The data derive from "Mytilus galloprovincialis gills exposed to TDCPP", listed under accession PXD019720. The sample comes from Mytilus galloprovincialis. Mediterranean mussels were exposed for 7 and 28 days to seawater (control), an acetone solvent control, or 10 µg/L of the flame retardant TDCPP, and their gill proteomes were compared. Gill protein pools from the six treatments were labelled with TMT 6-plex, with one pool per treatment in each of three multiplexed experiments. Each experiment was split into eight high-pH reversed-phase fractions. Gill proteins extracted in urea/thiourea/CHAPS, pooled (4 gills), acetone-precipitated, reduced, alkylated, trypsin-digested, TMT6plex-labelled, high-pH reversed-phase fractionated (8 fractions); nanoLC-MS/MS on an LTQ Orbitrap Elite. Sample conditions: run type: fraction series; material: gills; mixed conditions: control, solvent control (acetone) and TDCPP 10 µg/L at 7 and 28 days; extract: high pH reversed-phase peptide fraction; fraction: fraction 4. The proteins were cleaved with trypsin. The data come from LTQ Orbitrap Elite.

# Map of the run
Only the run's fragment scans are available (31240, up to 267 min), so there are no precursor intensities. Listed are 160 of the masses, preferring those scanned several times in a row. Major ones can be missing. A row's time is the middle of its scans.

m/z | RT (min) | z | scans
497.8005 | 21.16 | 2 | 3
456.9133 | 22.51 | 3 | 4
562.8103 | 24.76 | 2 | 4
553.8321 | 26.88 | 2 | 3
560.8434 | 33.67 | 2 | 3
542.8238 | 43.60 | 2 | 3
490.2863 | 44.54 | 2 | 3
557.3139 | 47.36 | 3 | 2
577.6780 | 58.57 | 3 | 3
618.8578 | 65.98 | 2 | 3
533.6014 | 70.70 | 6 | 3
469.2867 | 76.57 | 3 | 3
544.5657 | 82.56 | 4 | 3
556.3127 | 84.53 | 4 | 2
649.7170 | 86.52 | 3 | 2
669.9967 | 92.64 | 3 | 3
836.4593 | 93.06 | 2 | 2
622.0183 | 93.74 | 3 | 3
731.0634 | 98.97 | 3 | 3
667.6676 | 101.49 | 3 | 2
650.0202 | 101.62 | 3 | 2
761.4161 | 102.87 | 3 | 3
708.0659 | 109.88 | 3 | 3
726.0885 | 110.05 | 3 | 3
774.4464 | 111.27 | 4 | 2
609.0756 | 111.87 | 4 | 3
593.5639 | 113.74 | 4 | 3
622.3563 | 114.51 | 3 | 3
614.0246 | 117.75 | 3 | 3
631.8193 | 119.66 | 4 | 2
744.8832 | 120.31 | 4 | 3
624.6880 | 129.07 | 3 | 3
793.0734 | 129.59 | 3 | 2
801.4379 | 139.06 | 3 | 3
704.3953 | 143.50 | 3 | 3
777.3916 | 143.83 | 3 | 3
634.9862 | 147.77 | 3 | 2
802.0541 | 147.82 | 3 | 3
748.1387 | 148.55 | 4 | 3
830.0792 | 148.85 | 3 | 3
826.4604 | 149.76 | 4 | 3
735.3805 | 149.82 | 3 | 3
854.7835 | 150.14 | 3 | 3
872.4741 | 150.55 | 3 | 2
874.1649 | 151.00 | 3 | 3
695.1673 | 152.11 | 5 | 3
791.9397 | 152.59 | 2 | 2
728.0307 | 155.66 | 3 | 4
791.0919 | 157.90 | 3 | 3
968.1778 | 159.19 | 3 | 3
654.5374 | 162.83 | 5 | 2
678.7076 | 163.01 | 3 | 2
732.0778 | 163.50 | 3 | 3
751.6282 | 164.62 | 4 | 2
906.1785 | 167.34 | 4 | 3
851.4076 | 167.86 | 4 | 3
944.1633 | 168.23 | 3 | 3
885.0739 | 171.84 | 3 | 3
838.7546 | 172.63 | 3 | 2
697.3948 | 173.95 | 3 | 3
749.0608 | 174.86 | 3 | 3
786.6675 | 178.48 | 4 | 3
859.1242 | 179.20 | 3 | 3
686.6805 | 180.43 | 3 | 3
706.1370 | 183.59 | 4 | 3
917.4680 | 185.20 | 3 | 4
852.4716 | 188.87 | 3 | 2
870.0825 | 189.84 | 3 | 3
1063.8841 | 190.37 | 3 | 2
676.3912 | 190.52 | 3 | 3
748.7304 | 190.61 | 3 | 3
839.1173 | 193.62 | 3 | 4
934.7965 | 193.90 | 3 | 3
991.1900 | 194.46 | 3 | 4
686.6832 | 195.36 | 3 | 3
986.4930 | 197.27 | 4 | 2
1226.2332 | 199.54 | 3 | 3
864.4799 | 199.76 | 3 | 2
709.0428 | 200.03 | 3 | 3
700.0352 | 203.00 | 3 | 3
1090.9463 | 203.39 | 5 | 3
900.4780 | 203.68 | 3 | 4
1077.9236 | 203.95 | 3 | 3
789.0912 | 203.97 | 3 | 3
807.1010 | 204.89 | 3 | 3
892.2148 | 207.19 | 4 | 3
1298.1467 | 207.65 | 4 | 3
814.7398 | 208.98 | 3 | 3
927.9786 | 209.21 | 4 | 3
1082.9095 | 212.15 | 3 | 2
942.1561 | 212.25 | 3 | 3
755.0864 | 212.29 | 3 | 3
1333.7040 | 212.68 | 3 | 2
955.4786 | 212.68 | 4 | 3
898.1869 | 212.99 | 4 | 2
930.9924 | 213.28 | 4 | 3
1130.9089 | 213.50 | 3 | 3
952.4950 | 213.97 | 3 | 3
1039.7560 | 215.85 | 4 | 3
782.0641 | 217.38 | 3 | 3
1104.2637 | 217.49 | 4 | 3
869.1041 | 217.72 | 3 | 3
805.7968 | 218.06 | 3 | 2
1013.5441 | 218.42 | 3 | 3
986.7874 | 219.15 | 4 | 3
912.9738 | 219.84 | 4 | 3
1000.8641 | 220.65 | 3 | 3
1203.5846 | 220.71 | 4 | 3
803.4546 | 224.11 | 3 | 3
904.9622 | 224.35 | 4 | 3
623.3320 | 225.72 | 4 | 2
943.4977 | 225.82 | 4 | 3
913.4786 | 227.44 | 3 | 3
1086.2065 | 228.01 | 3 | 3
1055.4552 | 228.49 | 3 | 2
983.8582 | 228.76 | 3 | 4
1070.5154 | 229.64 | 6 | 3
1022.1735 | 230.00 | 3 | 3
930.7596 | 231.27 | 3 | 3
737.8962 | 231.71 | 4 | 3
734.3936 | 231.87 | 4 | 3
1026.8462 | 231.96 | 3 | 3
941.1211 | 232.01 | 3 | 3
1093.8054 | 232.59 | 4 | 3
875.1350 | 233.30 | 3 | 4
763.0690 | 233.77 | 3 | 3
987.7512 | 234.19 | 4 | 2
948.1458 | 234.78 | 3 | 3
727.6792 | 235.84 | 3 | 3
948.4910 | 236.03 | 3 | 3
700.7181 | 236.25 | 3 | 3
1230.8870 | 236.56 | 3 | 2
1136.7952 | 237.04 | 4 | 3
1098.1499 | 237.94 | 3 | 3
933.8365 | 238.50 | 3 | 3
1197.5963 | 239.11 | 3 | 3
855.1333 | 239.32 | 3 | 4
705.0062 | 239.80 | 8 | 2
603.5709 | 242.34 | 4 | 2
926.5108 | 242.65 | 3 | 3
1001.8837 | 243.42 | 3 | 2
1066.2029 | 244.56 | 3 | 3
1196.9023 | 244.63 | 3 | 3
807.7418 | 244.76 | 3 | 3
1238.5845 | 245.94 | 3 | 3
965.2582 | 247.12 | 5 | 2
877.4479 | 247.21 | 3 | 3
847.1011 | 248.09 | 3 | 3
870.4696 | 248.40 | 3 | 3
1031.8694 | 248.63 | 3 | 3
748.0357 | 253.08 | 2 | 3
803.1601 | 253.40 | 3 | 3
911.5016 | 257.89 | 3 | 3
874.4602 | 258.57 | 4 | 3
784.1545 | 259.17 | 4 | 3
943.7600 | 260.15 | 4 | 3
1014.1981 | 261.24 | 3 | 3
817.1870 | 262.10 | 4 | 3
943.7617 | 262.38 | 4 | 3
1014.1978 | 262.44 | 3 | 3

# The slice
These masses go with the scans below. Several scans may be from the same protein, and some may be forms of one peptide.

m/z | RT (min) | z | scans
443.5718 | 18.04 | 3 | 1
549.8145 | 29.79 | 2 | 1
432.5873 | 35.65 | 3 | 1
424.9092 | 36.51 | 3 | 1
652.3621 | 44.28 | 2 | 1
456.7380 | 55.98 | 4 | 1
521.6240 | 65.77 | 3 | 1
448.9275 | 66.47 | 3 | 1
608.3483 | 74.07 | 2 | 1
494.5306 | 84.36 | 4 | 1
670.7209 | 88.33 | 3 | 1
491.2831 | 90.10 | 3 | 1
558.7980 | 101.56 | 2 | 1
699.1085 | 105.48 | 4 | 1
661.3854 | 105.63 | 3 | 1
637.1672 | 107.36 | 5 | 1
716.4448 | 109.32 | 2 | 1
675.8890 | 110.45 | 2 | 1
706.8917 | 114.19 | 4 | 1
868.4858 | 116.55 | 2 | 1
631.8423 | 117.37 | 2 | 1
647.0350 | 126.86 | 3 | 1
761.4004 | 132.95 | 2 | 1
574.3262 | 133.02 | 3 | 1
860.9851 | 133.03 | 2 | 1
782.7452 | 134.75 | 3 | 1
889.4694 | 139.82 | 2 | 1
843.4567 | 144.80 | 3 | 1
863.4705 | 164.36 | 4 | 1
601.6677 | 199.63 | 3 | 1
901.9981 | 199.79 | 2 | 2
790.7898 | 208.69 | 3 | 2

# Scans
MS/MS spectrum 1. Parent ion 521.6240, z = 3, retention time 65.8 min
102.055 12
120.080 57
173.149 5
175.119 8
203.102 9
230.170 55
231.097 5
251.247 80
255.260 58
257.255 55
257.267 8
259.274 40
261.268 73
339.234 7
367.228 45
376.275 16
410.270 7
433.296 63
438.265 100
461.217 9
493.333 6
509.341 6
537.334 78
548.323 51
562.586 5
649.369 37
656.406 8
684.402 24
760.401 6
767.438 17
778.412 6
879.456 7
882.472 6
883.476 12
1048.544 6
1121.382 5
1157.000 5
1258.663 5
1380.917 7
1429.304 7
Assigned peaks: 438.265 = b2; 537.334 = b3; 433.296 = y2; 120.080 = F immonium; 230.170 = tag ion; 548.323 = y3; 367.228 = b1; 649.369 = y4; 684.402 = b4; 767.438 = b5-H2O; 376.275 = y1; 102.055 = E immonium; 203.102 = int TE-CO; 656.406 = a4; 410.270 = a2; 339.234 = a1; 879.456 = y6; 778.412 = y5; 509.341 = a3; 760.401 = y5-H2O; 231.097 = int TE
Interpretation: (tmt)-HAVFTETDGK(tmt)
Confidence: near certain, 99%

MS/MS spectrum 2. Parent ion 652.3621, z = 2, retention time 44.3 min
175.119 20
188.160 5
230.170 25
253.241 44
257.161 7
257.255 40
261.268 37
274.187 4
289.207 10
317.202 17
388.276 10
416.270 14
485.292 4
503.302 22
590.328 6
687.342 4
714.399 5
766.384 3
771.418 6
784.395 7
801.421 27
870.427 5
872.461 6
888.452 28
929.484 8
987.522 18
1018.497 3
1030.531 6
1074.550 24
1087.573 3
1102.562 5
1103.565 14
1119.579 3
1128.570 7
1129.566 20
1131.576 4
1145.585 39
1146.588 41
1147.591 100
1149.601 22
Assigned peaks: 888.452 = y9; 801.421 = y8; 230.170 = tag ion; 503.302 = b3; 175.119 = y1; 987.522 = y10; 317.202 = b1; 416.270 = b2; 289.207 = a1; 388.276 = a2; 929.484 = b8; 784.395 = y8-NH3; 257.161 = y2-NH3; 872.461 = b7; 590.328 = y6; 771.418 = b6; 1030.531 = b9; 714.399 = b5; 687.342 = y7-NH3; 274.187 = y2; 485.292 = b3-H2O
Interpretation: (tmt)-SVSPNGTGTVR
Confidence: near certain, 99%

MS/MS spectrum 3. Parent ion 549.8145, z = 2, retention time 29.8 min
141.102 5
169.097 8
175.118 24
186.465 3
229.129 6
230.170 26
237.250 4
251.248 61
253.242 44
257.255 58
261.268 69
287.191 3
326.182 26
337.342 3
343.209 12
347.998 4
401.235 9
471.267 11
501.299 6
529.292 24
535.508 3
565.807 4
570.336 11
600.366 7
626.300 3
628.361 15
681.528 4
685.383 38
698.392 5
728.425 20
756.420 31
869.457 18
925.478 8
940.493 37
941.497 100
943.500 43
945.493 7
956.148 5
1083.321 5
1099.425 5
Assigned peaks: 685.383 = b5; 756.420 = b6; 230.170 = tag ion; 326.182 = y3-NH3; 529.292 = b3; 175.118 = y1; 728.425 = a6; 628.361 = b4; 343.209 = y3; 471.267 = y5; 570.336 = y6; 401.235 = b2; 600.366 = a4; 229.129 = y2-NH3; 501.299 = a3; 698.392 = y7; 287.191 = b1
Interpretation: (tmt)-GNQVGAPAR
Confidence: near certain, 99%

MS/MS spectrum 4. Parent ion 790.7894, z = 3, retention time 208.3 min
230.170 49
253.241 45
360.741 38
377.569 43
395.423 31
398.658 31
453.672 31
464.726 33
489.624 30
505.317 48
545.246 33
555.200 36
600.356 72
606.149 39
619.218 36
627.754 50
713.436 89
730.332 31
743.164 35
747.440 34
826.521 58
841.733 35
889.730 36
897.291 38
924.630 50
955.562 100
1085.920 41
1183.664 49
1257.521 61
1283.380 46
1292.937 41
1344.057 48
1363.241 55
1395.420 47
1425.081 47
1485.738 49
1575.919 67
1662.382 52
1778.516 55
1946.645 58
Assigned peaks: 955.562 = b6; 713.436 = b4; 600.356 = b3; 826.521 = b5; 230.170 = tag ion; 1183.664 = b8; 505.317 = y2; 747.440 = y4
Interpretation: (tmt)-QLELLEVEGVANVIEEK(tmt)
Confidence: very likely, 90%

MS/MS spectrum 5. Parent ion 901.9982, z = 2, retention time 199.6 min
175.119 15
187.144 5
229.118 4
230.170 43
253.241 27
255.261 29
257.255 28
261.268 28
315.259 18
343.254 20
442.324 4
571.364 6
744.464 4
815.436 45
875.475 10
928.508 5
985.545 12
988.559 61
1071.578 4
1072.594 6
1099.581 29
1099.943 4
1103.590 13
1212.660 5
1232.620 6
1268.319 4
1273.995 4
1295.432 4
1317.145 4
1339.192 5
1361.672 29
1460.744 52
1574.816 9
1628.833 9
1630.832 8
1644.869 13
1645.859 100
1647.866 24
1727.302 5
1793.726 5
Assigned peaks: 988.559 = y9; 1460.744 = y13; 815.436 = b5; 230.170 = tag ion; 1361.672 = y12; 1099.581 = b8; 343.254 = b1; 315.259 = a1; 175.119 = y1; 1103.590 = y10; 985.545 = b7; 875.475 = y8; 571.364 = b3; 1232.620 = y11; 928.508 = b6; 1212.660 = b9; 229.118 = int VE; 442.324 = b2
Interpretation: (tmt)-IVEEDIGNLMATIR
Confidence: near certain, 99%

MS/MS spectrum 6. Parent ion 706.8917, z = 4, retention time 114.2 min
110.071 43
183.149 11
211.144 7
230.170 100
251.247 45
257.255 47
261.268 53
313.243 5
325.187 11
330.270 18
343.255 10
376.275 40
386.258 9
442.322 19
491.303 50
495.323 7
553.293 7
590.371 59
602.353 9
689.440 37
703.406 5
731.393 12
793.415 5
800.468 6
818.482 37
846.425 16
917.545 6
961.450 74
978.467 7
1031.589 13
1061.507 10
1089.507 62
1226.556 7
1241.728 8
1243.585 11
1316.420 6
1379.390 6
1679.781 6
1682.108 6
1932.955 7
Assigned peaks: 230.170 = tag ion; 961.450 = b6; 1089.507 = b7; 590.371 = y3; 491.303 = y2; 110.071 = H immonium; 376.275 = y1; 689.440 = y4; 818.482 = y5; 442.322 = b2; 846.425 = b5; 1031.589 = y7; 731.393 = b4; 183.149 = int PI-CO; 325.187 = int PIN; 343.255 = b1; 1061.507 = a7; 602.353 = b3; 1241.728 = y9; 1226.556 = b8; 211.144 = int PI; 553.293 = int PINVE; 495.323 = int HK(tmt); 917.545 = y6; 800.468 = y5-H2O
Interpretation: (tmt)-IVC(cam)EDDQHK(tmt)PINVEVVDK(tmt)
Confidence: near certain, 99%

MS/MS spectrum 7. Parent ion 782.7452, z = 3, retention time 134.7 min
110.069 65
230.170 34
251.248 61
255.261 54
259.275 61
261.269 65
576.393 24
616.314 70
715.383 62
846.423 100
Assigned peaks: 846.423 = b6; 616.314 = b4; 110.069 = H immonium; 715.383 = b5; 230.170 = tag ion; 576.393 = y3
Interpretation: (tmt)-EAADVMHIGSQC(cam)ELSLK(tmt)
Confidence: very likely, 90%

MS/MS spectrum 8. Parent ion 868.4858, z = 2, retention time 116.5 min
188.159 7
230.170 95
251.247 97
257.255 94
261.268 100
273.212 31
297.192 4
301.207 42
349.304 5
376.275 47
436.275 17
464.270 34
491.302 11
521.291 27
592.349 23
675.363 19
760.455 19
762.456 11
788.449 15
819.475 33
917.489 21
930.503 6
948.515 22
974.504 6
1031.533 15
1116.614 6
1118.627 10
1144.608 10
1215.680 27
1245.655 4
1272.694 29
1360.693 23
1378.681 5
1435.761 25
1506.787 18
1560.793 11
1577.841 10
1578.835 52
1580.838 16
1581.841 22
Assigned peaks: 230.170 = tag ion; 376.275 = y1; 301.207 = b1; 464.270 = b2; 819.475 = y6; 273.212 = a1; 1272.694 = y11; 521.291 = b3; 1215.680 = y10; 1435.761 = y12; 592.349 = y3; 1360.693 = b12; 948.515 = y7; 917.489 = b7; 760.455 = a6; 675.363 = b5; 436.275 = a2; 1031.533 = b9; 788.449 = b6; 491.302 = y2; 762.456 = y5; 1118.627 = y9; 1144.608 = b10; 930.503 = y7-H2O; 974.504 = b8; 1245.655 = b11
Interpretation: (tmt)-AYGPGLEGGITDK(tmt)
Confidence: near certain, 99%

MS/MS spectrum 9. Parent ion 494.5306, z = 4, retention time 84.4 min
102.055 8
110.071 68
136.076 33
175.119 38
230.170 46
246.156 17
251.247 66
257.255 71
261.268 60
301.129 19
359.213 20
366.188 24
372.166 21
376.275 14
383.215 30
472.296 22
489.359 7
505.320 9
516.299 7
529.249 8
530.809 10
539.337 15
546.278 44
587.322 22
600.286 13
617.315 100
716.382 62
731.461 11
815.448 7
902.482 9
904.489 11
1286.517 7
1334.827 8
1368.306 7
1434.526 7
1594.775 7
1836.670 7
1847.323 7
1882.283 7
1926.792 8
Assigned peaks: 617.315 = y5; 110.071 = H immonium; 716.382 = y6; 230.170 = tag ion; 546.278 = y4; 175.119 = y1; 136.076 = Y immonium; 383.215 = y3; 366.188 = y3-NH3; 587.322 = b3; 472.296 = b2; 372.166 = int AYH; 359.213 = b1; 301.129 = int YH; 246.156 = y2; 600.286 = y5-NH3; 102.055 = E immonium; 529.249 = y4-NH3; 815.448 = y7
Interpretation: (tmt)-EIDK(tmt)DTVVAYHAR
Confidence: near certain, 99%

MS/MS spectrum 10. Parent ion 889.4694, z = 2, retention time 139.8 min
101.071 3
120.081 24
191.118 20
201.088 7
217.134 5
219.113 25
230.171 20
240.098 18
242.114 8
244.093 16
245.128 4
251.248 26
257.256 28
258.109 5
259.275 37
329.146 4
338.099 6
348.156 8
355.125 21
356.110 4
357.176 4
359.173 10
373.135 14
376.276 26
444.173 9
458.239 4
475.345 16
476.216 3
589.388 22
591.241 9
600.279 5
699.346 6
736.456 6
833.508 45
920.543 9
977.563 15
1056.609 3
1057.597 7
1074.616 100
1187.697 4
Assigned peaks: 1074.616 = y8; 833.508 = y5; 376.276 = y1; 219.113 = b2; 120.081 = F immonium; 589.388 = y3; 355.125 = int EQD-H2O; 230.171 = tag ion; 191.118 = a2; 240.098 = int EQ-H2O; 244.093 = int QD; 475.345 = y2; 977.563 = y7; 373.135 = int EQD; 359.173 = int PFN; 591.241 = b5; 444.173 = int AEQD; 920.543 = y6; 242.114 = int PGS; 348.156 = b3; 1057.597 = y8-NH3; 201.088 = int AE; 736.456 = y4; 600.279 = int PGSPFN; 217.134 = int PF-CO; 258.109 = int EQ; 458.239 = int PFNV; 1187.697 = y9; 329.146 = int AEQ; 357.176 = int QDI; 245.128 = int PF; 1056.609 = y8-H2O; 101.071 = Q immonium; 476.216 = b4
Interpretation: FAEQDIPGSPFNVK(tmt)
Confidence: near certain, 99%

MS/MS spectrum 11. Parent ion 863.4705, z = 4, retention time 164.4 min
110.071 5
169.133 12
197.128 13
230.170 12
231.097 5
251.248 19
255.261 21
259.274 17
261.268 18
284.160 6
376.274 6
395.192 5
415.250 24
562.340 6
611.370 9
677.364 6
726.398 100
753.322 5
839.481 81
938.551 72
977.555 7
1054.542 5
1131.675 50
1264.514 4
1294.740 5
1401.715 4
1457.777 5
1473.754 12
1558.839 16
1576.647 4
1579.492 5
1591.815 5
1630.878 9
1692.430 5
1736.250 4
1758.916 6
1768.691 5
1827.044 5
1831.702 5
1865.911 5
Assigned peaks: 726.398 = b5; 839.481 = b6; 938.551 = b7; 1131.675 = y6; 415.250 = b2; 1558.839 = y9; 197.128 = int PV; 169.133 = int PV-CO; 230.170 = tag ion; 611.370 = b4; 284.160 = int PVS; 562.340 = y3; 376.274 = y1; 677.364 = y4; 1294.740 = y7; 231.097 = int ET
Interpretation: (tmt)-ANPVDLVPVSETEIQATYYPK(tmt)DEGK(tmt)
Confidence: near certain, 99%

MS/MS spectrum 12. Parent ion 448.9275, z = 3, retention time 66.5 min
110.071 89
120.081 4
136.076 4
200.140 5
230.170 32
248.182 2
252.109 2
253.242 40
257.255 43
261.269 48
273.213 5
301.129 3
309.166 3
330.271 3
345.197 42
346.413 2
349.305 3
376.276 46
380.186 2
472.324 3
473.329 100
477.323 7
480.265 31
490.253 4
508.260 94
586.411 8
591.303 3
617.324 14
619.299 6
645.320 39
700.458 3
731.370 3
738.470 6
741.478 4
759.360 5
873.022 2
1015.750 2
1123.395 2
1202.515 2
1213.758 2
Assigned peaks: 473.329 = y2; 508.260 = b2; 110.071 = H immonium; 376.276 = y1; 345.197 = b1; 645.320 = b3; 230.170 = tag ion; 480.265 = a2; 617.324 = a3; 586.411 = y3; 759.360 = b4; 136.076 = Y immonium; 490.253 = b2-H2O; 731.370 = a4; 301.129 = int YH; 700.458 = y4; 380.186 = b4²⁺; 252.109 = int HN
Interpretation: (tmt)-DYHNLPK(tmt)
Confidence: near certain, 99%

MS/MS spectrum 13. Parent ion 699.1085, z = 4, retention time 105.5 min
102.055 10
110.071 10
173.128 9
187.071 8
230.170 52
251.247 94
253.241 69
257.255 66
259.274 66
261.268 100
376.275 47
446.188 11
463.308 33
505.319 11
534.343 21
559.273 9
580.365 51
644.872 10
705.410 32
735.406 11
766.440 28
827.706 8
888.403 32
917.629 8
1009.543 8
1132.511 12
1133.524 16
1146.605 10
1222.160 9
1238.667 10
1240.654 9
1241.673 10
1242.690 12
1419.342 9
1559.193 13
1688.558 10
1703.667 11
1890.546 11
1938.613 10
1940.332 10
Assigned peaks: 230.170 = tag ion; 376.275 = y1; 463.308 = y2; 888.403 = b8; 705.410 = y5; 534.343 = y3; 446.188 = b4; 102.055 = E immonium; 110.071 = H immonium; 559.273 = b5
Interpretation: NGHHIQNSPFQITVGESELGNASK(tmt)
Confidence: very likely, 90%

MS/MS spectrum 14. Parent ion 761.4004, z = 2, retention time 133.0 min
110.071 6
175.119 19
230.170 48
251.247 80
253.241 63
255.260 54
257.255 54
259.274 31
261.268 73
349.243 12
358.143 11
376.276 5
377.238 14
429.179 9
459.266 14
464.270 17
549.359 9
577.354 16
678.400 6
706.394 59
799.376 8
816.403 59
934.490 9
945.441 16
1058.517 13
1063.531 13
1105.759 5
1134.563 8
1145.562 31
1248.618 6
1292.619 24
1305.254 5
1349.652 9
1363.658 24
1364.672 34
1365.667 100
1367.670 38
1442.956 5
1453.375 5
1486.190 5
Assigned peaks: 816.403 = y7; 706.394 = b4; 230.170 = tag ion; 1145.562 = y10; 175.119 = y1; 464.270 = b2; 577.354 = b3; 945.441 = y8; 377.238 = b1; 459.266 = y4; 1063.531 = b7; 1058.517 = y9; 349.243 = a1; 358.143 = int EPM; 934.490 = b6; 549.359 = a3; 429.179 = int PMEA; 799.376 = y7-NH3; 1134.563 = b8; 678.400 = a4; 1248.618 = b9
Interpretation: (tmt)-FSIEPMEANVR
Confidence: near certain, 99%

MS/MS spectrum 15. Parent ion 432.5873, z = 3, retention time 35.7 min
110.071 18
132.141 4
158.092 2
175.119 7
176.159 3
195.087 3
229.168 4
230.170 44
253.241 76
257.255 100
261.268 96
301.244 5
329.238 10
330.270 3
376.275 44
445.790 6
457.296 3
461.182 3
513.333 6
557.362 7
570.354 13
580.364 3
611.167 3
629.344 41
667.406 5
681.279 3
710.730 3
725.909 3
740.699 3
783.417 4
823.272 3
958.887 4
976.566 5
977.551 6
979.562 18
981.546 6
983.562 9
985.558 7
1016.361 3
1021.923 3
Assigned peaks: 230.170 = tag ion; 376.275 = y1; 629.344 = b4; 110.071 = H immonium; 570.354 = y3; 329.238 = b1; 513.333 = y2; 667.406 = y4; 301.244 = a1; 783.417 = b6; 457.296 = b2
Interpretation: (tmt)-VQGDPGHK(tmt)
Confidence: near certain, 99%

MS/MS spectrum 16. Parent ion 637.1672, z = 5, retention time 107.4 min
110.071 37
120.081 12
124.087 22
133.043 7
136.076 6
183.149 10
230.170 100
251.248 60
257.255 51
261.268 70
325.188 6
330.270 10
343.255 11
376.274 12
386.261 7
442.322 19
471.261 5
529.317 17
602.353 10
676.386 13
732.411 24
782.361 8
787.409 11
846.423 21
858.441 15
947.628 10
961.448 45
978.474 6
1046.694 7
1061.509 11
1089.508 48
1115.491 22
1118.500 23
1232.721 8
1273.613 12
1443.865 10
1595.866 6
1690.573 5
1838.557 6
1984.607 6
Relative to scan 6, this peptide measures about 357.26 Da heavier. The peaks in common include scan 6's b1, b2, b3, b5, b6, b7 and y1. Moved by the same mass: that scan's y3 to 947.628 (y4 here), y4 to 1046.694 (y5 here).
Assigned peaks: 230.170 = tag ion; 1089.508 = b7; 961.448 = b6; 110.071 = H immonium; 846.423 = b5; 442.322 = b2; 376.274 = y1; 343.255 = b1; 1061.509 = a7; 602.353 = b3; 947.628 = y4; 133.043 = C(cam) immonium; 1046.694 = y5; 325.188 = int PIN
Interpretation: (tmt)-IVC(cam)EDDQHK(tmt)PINVEVVDK(tmt)K(tmt)
Confidence: near certain, 99%

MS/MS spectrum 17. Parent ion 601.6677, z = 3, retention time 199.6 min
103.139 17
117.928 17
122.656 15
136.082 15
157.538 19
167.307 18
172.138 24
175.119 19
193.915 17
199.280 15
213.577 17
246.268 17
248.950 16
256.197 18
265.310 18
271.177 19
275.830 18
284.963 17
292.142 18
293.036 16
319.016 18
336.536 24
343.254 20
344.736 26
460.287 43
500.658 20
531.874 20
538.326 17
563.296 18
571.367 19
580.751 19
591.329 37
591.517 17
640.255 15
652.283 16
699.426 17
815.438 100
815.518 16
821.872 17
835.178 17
Same neutral mass as scan 5, in a different charge state and at about the same time. Recurring here: that scan's b1, b3, b5 and y1.
Assigned peaks: 815.438 = b5; 460.287 = y4; 591.329 = y5; 343.254 = b1; 175.119 = y1; 271.177 = y2-NH3; 571.367 = b3
Interpretation: (tmt)-IVEEDIGNLMATIR
Confidence: very likely, 90%

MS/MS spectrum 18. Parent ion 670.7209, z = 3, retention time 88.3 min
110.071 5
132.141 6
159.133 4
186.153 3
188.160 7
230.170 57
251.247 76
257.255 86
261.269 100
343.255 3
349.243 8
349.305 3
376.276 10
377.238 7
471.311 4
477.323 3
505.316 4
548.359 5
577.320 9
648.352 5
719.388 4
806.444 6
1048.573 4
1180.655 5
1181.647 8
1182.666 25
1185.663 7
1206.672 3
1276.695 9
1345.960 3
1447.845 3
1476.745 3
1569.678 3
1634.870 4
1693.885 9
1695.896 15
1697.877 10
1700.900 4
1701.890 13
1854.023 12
Assigned peaks: 230.170 = tag ion; 376.276 = y1; 577.320 = b3; 349.243 = a1; 377.238 = b1; 806.444 = y5; 548.359 = y3; 648.352 = b4; 1634.870 = b11; 719.388 = b5; 477.323 = y2
Interpretation: (tmt)-FAEAAQK(tmt)EEATK(tmt)
Confidence: very likely, 90%

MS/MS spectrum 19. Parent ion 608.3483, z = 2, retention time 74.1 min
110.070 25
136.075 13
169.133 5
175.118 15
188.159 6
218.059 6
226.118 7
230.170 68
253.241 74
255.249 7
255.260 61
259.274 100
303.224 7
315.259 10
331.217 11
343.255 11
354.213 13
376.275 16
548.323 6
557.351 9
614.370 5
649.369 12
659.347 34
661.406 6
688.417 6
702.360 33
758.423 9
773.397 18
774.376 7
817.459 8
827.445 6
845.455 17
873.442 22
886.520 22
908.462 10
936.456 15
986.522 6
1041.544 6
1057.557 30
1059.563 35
Assigned peaks: 230.170 = tag ion; 659.347 = y7; 873.442 = y9; 845.455 = b7; 175.118 = y1; 354.213 = y3-NH3; 343.255 = b1; 315.259 = a1; 758.423 = b6; 557.351 = b3; 817.459 = a7; 774.376 = y8; 827.445 = b7-H2O; 614.370 = b4
Interpretation: (tmt)-IVDGSGSPVR
Confidence: near certain, 99%

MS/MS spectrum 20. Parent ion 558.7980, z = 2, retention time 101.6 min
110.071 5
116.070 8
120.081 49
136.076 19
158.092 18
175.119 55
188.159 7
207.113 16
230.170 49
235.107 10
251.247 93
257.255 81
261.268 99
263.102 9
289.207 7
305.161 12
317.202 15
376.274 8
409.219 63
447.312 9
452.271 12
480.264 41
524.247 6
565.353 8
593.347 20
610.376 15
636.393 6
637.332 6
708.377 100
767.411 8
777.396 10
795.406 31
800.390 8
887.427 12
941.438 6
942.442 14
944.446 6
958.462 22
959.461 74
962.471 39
Assigned peaks: 708.377 = b4; 409.219 = y3; 175.119 = y1; 120.081 = F immonium; 230.170 = tag ion; 480.264 = b2; 795.406 = b5; 593.347 = b3; 136.076 = Y immonium; 158.092 = y1-NH3; 207.113 = int SF-CO; 317.202 = b1; 305.161 = y2-NH3; 452.271 = a2; 777.396 = b5-H2O; 235.107 = int SF; 565.353 = a3; 800.390 = y6; 767.411 = a5; 289.207 = a1; 524.247 = y4; 637.332 = y5
Interpretation: (tmt)-SYIDSFR
Confidence: near certain, 99%

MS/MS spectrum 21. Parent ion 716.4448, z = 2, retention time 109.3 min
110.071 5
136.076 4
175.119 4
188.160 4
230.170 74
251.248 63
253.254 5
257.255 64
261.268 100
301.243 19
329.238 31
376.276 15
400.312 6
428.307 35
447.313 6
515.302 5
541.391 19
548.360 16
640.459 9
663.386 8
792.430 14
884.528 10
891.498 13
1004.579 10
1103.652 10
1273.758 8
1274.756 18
Assigned peaks: 230.170 = tag ion; 428.307 = b2; 329.238 = b1; 541.391 = b3; 301.243 = a1; 548.360 = y3; 376.276 = y1; 792.430 = y5; 891.498 = y6; 1103.652 = y8; 884.528 = b6; 1004.579 = y7; 640.459 = b4; 663.386 = y4; 400.312 = a2; 447.313 = y2
Interpretation: (tmt)-VVIVEDTAK(tmt)
Confidence: near certain, 99%

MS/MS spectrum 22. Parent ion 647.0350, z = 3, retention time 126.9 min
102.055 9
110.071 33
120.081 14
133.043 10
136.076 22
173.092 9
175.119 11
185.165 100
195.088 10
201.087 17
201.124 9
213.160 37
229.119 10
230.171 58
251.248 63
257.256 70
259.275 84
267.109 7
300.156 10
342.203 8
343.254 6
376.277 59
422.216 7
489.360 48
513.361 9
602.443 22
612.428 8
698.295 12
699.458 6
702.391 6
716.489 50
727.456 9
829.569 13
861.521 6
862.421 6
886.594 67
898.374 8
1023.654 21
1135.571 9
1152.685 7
Assigned peaks: 185.165 = a2; 886.594 = y6; 376.277 = y1; 230.171 = tag ion; 716.489 = y4; 489.360 = y2; 213.160 = b2; 110.071 = H immonium; 602.443 = y3; 1023.654 = y7; 201.087 = int EA; 829.569 = y5; 195.088 = int HG; 229.119 = int VE; 133.043 = C(cam) immonium; 300.156 = int VEA; 173.092 = int EA-CO; 102.055 = E immonium; 201.124 = int VE-CO; 342.203 = b3; 267.109 = int EH; 1152.685 = y8; 422.216 = int HGIN; 699.458 = y4-NH3
Interpretation: LVEALC(cam)TEHGINLLK(tmt)
Confidence: near certain, 99%

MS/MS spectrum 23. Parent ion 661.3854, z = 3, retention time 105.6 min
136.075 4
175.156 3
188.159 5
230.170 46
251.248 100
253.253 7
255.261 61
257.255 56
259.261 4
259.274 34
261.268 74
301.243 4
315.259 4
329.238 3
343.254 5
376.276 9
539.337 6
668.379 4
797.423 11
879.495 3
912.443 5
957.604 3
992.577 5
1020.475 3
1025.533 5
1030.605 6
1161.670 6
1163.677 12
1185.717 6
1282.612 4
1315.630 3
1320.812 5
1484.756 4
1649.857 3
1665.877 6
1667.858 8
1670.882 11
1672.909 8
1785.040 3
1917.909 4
Assigned peaks: 230.170 = tag ion; 797.423 = y4; 376.276 = y1; 1185.717 = b6; 539.337 = y2; 1025.533 = y6; 912.443 = y5; 343.254 = b1; 668.379 = y3; 315.259 = a1; 136.075 = Y immonium; 1282.612 = y8; 957.604 = b4
Interpretation: (tmt)-IK(tmt)QELDEEYK(tmt)
Confidence: very likely, 90%

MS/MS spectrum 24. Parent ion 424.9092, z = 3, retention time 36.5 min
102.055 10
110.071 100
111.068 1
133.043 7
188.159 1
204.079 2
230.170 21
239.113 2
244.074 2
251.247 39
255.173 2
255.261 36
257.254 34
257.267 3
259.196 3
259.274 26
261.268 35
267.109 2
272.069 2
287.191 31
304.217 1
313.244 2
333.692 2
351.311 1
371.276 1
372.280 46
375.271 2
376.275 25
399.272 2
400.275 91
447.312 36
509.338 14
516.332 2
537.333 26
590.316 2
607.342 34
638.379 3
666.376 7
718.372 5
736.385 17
Assigned peaks: 110.071 = H immonium; 400.275 = b2; 372.280 = a2; 447.312 = y2; 607.342 = y3; 287.191 = b1; 537.333 = b3; 376.275 = y1; 230.170 = tag ion; 736.385 = y4; 509.338 = a3; 102.055 = E immonium; 666.376 = b4; 133.043 = C(cam) immonium; 718.372 = y4-H2O; 259.196 = a1; 638.379 = a4; 267.109 = int HE; 590.316 = y3-NH3; 333.692 = b4²⁺; 239.113 = int HE-CO
Interpretation: (tmt)-GLHEC(cam)AK(tmt)
Confidence: near certain, 99%

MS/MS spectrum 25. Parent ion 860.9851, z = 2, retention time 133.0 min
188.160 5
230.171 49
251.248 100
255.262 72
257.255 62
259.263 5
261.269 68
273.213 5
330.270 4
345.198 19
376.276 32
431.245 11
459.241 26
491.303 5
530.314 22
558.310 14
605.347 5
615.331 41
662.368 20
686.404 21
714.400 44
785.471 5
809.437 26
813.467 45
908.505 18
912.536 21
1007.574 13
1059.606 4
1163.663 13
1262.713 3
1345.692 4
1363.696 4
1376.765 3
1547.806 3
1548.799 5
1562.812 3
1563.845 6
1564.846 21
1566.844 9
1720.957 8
Assigned peaks: 230.171 = tag ion; 813.467 = b6; 714.400 = b5; 615.331 = b4; 376.276 = y1; 809.437 = y5; 459.241 = b2; 530.314 = a3; 912.536 = b7; 686.404 = a5; 662.368 = y4; 345.198 = b1; 908.505 = y6; 558.310 = b3; 1007.574 = y7; 1163.663 = y9; 431.245 = a2; 1720.957 = p; 785.471 = a6; 605.347 = y3; 491.303 = y2; 1059.606 = b8; 1345.692 = b11; 1376.765 = y11
Interpretation: (tmt)-DNVGVVVFGNDK(tmt)
Confidence: near certain, 99%

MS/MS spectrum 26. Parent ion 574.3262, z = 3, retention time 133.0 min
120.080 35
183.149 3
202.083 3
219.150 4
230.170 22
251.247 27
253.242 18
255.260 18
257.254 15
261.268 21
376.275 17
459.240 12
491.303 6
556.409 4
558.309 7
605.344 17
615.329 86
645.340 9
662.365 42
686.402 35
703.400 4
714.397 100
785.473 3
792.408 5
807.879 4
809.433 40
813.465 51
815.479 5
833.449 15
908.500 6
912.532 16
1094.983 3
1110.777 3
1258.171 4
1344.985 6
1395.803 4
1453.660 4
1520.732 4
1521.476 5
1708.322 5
Same neutral mass as scan 25, in a different charge state and at about the same time. The peaks in common include scan 25's b6, b7, y1, y2, y3, y4, y5 and y6.
Assigned peaks: 714.397 = b5; 615.329 = b4; 813.465 = b6; 662.365 = y4; 809.433 = y5; 686.402 = a5; 120.080 = F immonium; 230.170 = tag ion; 376.275 = y1; 605.344 = y3; 912.532 = b7; 459.240 = b2; 645.340 = y4-NH3; 558.309 = b3; 491.303 = y2; 908.500 = y6; 792.408 = y5-NH3; 785.473 = a6
Interpretation: (tmt)-DNVGVVVFGNDK(tmt)
Confidence: near certain, 99%

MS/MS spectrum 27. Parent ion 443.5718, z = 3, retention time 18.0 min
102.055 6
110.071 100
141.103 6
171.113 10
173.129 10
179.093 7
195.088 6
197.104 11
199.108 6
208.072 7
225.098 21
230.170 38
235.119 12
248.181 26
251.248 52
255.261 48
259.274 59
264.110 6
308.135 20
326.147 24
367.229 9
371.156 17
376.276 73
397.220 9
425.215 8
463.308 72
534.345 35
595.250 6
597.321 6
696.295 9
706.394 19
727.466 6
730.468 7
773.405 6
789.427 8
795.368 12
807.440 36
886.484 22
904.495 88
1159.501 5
Assigned peaks: 110.071 = H immonium; 904.495 = y7; 376.276 = y1; 463.308 = y2; 230.170 = tag ion; 807.440 = y6; 534.345 = y3; 326.147 = int TSH; 886.484 = y7-H2O; 225.098 = int SH; 308.135 = int TSH-H2O; 706.394 = y5; 371.156 = int PTGD; 235.119 = int HP; 795.368 = b8; 197.104 = int SH-CO; 173.129 = a2; 171.113 = int PT-CO; 397.220 = a4; 789.427 = y6-H2O; 425.215 = b4; 199.108 = int PT
Interpretation: VTSHPTGDASK(tmt)
Confidence: near certain, 99%

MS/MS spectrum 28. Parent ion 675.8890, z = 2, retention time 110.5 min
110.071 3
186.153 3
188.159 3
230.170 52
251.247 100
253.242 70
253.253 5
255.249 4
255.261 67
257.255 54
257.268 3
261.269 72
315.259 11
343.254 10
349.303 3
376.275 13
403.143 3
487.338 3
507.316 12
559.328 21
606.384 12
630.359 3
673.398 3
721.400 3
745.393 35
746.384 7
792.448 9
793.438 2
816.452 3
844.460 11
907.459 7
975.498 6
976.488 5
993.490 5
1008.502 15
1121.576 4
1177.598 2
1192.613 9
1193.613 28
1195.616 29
Assigned peaks: 230.170 = tag ion; 745.393 = b5; 559.328 = b3; 376.275 = y1; 606.384 = y3; 507.316 = y2; 315.259 = a1; 844.460 = b6; 343.254 = b1; 792.448 = y5; 975.498 = b7; 403.143 = int TDAD
Interpretation: (tmt)-LTDADVMK(tmt)
Confidence: near certain, 99%

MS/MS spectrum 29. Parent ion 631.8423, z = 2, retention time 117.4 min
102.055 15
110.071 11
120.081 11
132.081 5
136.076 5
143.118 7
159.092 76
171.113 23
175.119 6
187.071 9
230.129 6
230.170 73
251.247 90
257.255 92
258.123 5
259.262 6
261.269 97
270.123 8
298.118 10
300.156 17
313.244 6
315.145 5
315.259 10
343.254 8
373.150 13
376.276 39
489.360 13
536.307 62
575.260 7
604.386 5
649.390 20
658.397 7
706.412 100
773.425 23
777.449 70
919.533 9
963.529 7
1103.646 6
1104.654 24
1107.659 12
Assigned peaks: 706.412 = y4; 159.092 = W immonium; 230.170 = tag ion; 777.449 = y5; 536.307 = y2; 376.276 = y1; 171.113 = b2; 649.390 = y3; 300.156 = b3; 102.055 = E immonium; 373.150 = int GEW; 187.071 = int GE; 963.529 = y6; 143.118 = a2; 230.129 = int WA-CO; 315.145 = int WAG; 258.123 = int WA
Interpretation: LGEWAGLC(cam)K(tmt)
Confidence: near certain, 99%

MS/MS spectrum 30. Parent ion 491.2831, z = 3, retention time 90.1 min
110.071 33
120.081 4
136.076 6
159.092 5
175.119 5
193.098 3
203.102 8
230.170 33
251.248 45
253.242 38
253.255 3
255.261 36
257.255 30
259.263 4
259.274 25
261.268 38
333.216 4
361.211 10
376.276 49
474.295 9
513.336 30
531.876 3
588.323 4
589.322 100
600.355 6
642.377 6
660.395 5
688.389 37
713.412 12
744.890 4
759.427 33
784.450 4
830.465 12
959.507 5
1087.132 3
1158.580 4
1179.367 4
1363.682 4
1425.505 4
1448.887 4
Assigned peaks: 589.322 = b3; 376.276 = y1; 688.389 = b4; 759.427 = b5; 110.071 = H immonium; 230.170 = tag ion; 513.336 = y2; 830.465 = b6; 713.412 = y4; 361.211 = b1; 474.295 = b2; 642.377 = y3; 660.395 = a4; 959.507 = b7; 333.216 = a1; 784.450 = y5
Interpretation: (tmt)-MLDVAAEHK(tmt)
Confidence: near certain, 99%

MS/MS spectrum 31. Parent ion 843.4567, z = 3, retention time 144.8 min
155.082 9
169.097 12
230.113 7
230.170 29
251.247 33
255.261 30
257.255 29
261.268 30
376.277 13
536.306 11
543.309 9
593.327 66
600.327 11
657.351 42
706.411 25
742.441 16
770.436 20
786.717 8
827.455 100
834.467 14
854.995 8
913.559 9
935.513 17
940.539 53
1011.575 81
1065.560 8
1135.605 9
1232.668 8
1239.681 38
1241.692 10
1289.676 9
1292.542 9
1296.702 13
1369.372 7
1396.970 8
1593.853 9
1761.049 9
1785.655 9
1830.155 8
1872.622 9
Assigned peaks: 827.455 = b8; 1011.575 = b10; 593.327 = y3; 940.539 = b9; 657.351 = b6; 1239.681 = b12; 230.170 = tag ion; 706.411 = y4; 770.436 = b7; 935.513 = y6; 742.441 = a7; 834.467 = y5; 376.277 = y1; 1296.702 = b13; 169.097 = int PA; 536.306 = y2; 600.327 = b5; 1289.676 = y10; 1593.853 = b16; 543.309 = b4; 1135.605 = y8; 155.082 = int GP; 1232.668 = y9; 230.113 = int TQ
Interpretation: (tmt)-GAGQGGLGLAIDGPAETQIGC(cam)K(tmt)
Confidence: near certain, 99%

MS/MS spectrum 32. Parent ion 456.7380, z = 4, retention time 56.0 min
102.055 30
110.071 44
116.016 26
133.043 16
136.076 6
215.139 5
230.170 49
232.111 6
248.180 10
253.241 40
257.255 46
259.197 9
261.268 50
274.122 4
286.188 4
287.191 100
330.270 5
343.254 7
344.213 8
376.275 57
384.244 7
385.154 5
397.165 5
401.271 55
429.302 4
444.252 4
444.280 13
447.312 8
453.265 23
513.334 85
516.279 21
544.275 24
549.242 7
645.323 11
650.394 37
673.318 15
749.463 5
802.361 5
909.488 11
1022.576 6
Assigned peaks: 287.191 = b1; 513.334 = y2; 376.275 = y1; 230.170 = tag ion; 110.071 = H immonium; 650.394 = y3; 102.055 = E immonium; 544.275 = b3; 516.279 = a3; 133.043 = C(cam) immonium; 673.318 = b4; 645.323 = a4; 909.488 = y5; 259.197 = a1; 384.244 = b2; 1022.576 = y6; 802.361 = b5; 397.165 = int C(cam)VH; 749.463 = y4; 274.122 = int LC(cam)
Interpretation: (tmt)-GPC(cam)EELC(cam)VHHK(tmt)
Confidence: near certain, 99%

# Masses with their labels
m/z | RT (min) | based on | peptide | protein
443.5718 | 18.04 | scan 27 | VTSHPTGDASK(tmt) | Calponin-homology (CH) domain-containing protein (A0A8B6CDM1)
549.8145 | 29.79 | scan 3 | (tmt)-GNQVGAPAR | Calponin-homology (CH) domain-containing protein (A0A8B6CDM1)
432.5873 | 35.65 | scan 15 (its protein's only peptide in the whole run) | (tmt)-VQGDPGHK(tmt) | UspA domain-containing protein (A0A8B6G5T5) (rests on one peptide)
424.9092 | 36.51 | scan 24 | (tmt)-GLHEC(cam)AK(tmt) | 40S ribosomal protein S12 (A0A8B6D961)
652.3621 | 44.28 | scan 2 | (tmt)-SVSPNGTGTVR | Calponin-homology (CH) domain-containing protein (A0A8B6CDM1)
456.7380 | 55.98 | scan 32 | (tmt)-GPC(cam)EELC(cam)VHHK(tmt) | Calponin-homology (CH) domain-containing protein (A0A8B6CDM1)
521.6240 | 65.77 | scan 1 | (tmt)-HAVFTETDGK(tmt) | Kinesin-like protein 6 (A0A8B6FW02)
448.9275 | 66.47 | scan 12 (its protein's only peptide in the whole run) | (tmt)-DYHNLPK(tmt) | B box-type domain-containing protein (A0A8B6DGF2) (rests on one peptide)
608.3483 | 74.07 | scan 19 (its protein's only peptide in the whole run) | (tmt)-IVDGSGSPVR | Kynurenine formamidase (A0A8B6BMT2) (rests on one peptide)
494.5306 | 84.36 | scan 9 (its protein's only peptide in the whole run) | (tmt)-EIDK(tmt)DTVVAYHAR | Uncharacterized protein (A0A8B6HA86) (rests on one peptide)
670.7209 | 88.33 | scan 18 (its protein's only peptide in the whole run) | (tmt)-FAEAAQK(tmt)EEATK(tmt) | Copine-3 (A0A8B6HA48) (rests on one peptide)
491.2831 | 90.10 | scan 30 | (tmt)-MLDVAAEHK(tmt) | Kinesin-like protein 6 (A0A8B6FW02)
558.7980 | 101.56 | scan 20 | (tmt)-SYIDSFR | Aspartate--tRNA ligase, cytoplasmic (A0A8B6CA44)
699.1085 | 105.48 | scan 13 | NGHHIQNSPFQITVGESELGNASK(tmt) | Calponin-homology (CH) domain-containing protein (A0A8B6CDM1)
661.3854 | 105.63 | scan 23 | (tmt)-IK(tmt)QELDEEYK(tmt) | Kinesin-like protein 6 (A0A8B6FW02)
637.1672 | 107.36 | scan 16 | (tmt)-IVC(cam)EDDQHK(tmt)PINVEVVDK(tmt)K(tmt) | Calponin-homology (CH) domain-containing protein (A0A8B6CDM1)
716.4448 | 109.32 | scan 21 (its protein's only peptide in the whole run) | (tmt)-VVIVEDTAK(tmt) | Uncharacterized protein (A0A8B6E630) (rests on one peptide)
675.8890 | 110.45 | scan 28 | (tmt)-LTDADVMK(tmt) | ATP synthase subunit alpha (A0A8B6CRC1)
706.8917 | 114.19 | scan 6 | (tmt)-IVC(cam)EDDQHK(tmt)PINVEVVDK(tmt) | Calponin-homology (CH) domain-containing protein (A0A8B6CDM1)
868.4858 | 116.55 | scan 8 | (tmt)-AYGPGLEGGITDK(tmt) | Calponin-homology (CH) domain-containing protein (A0A8B6CDM1)
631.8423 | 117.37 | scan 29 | LGEWAGLC(cam)K(tmt) | 40S ribosomal protein S12 (A0A8B6D961)
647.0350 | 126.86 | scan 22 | LVEALC(cam)TEHGINLLK(tmt) | 40S ribosomal protein S12 (A0A8B6D961)
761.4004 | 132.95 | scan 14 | (tmt)-FSIEPMEANVR | Kinesin-like protein 6 (A0A8B6FW02)
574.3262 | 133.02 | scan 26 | (tmt)-DNVGVVVFGNDK(tmt) | ATP synthase subunit alpha (A0A8B6CRC1)
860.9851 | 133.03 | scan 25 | (tmt)-DNVGVVVFGNDK(tmt) | ATP synthase subunit alpha (A0A8B6CRC1)
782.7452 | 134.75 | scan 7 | (tmt)-EAADVMHIGSQC(cam)ELSLK(tmt) | Calponin-homology (CH) domain-containing protein (A0A8B6CDM1)
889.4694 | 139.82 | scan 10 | FAEQDIPGSPFNVK(tmt) | Calponin-homology (CH) domain-containing protein (A0A8B6CDM1)
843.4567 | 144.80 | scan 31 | (tmt)-GAGQGGLGLAIDGPAETQIGC(cam)K(tmt) | Calponin-homology (CH) domain-containing protein (A0A8B6CDM1)
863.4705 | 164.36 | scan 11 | (tmt)-ANPVDLVPVSETEIQATYYPK(tmt)DEGK(tmt) | Calponin-homology (CH) domain-containing protein (A0A8B6CDM1)
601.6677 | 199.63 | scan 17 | (tmt)-IVEEDIGNLMATIR | Calponin-homology (CH) domain-containing protein (A0A8B6CDM1)
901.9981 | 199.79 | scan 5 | (tmt)-IVEEDIGNLMATIR | Calponin-homology (CH) domain-containing protein (A0A8B6CDM1)
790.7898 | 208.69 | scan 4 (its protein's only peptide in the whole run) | (tmt)-QLELLEVEGVANVIEEK(tmt) | Uncharacterized protein (A0A8B6FSV1) (rests on one peptide)

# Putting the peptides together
- Scans 1, 14, 23 and 30: 4 peptides of Kinesin-like protein 6 (MGAL_10B076304, A0A8B6FW02). These scans cover residues 386-395, 483-503 and 893-901 of its 1037 residues.
- Scans 2, 3, 5, 6, 7, 8, 10, 11, 13, 16, 17, 27, 31 and 32: 13 peptides of Calponin-homology (CH) domain-containing protein (MGAL_10B092334B, A0A8B6CDM1). These scans cover residues 145-153, 564-582, 1415-1425, 1491-1503, 1513-1534, 1559-1572, 1626-1650, 1765-1775, 2086-2099, 2137-2160, 2262-2278 and 2682-2692 of its 2730 residues.
- Scans 22, 24 and 29: 3 peptides of 40S ribosomal protein S12 (MGAL_10B089886, A0A8B6D961). These scans cover residues 40-46, 70-84 and 91-99 of its 138 residues.
- Scans 25, 26 and 28: 2 peptides of ATP synthase subunit alpha (MGAL_10B056553, A0A8B6CRC1). These scans cover residues 110-121 and 261-268 of its 551 residues.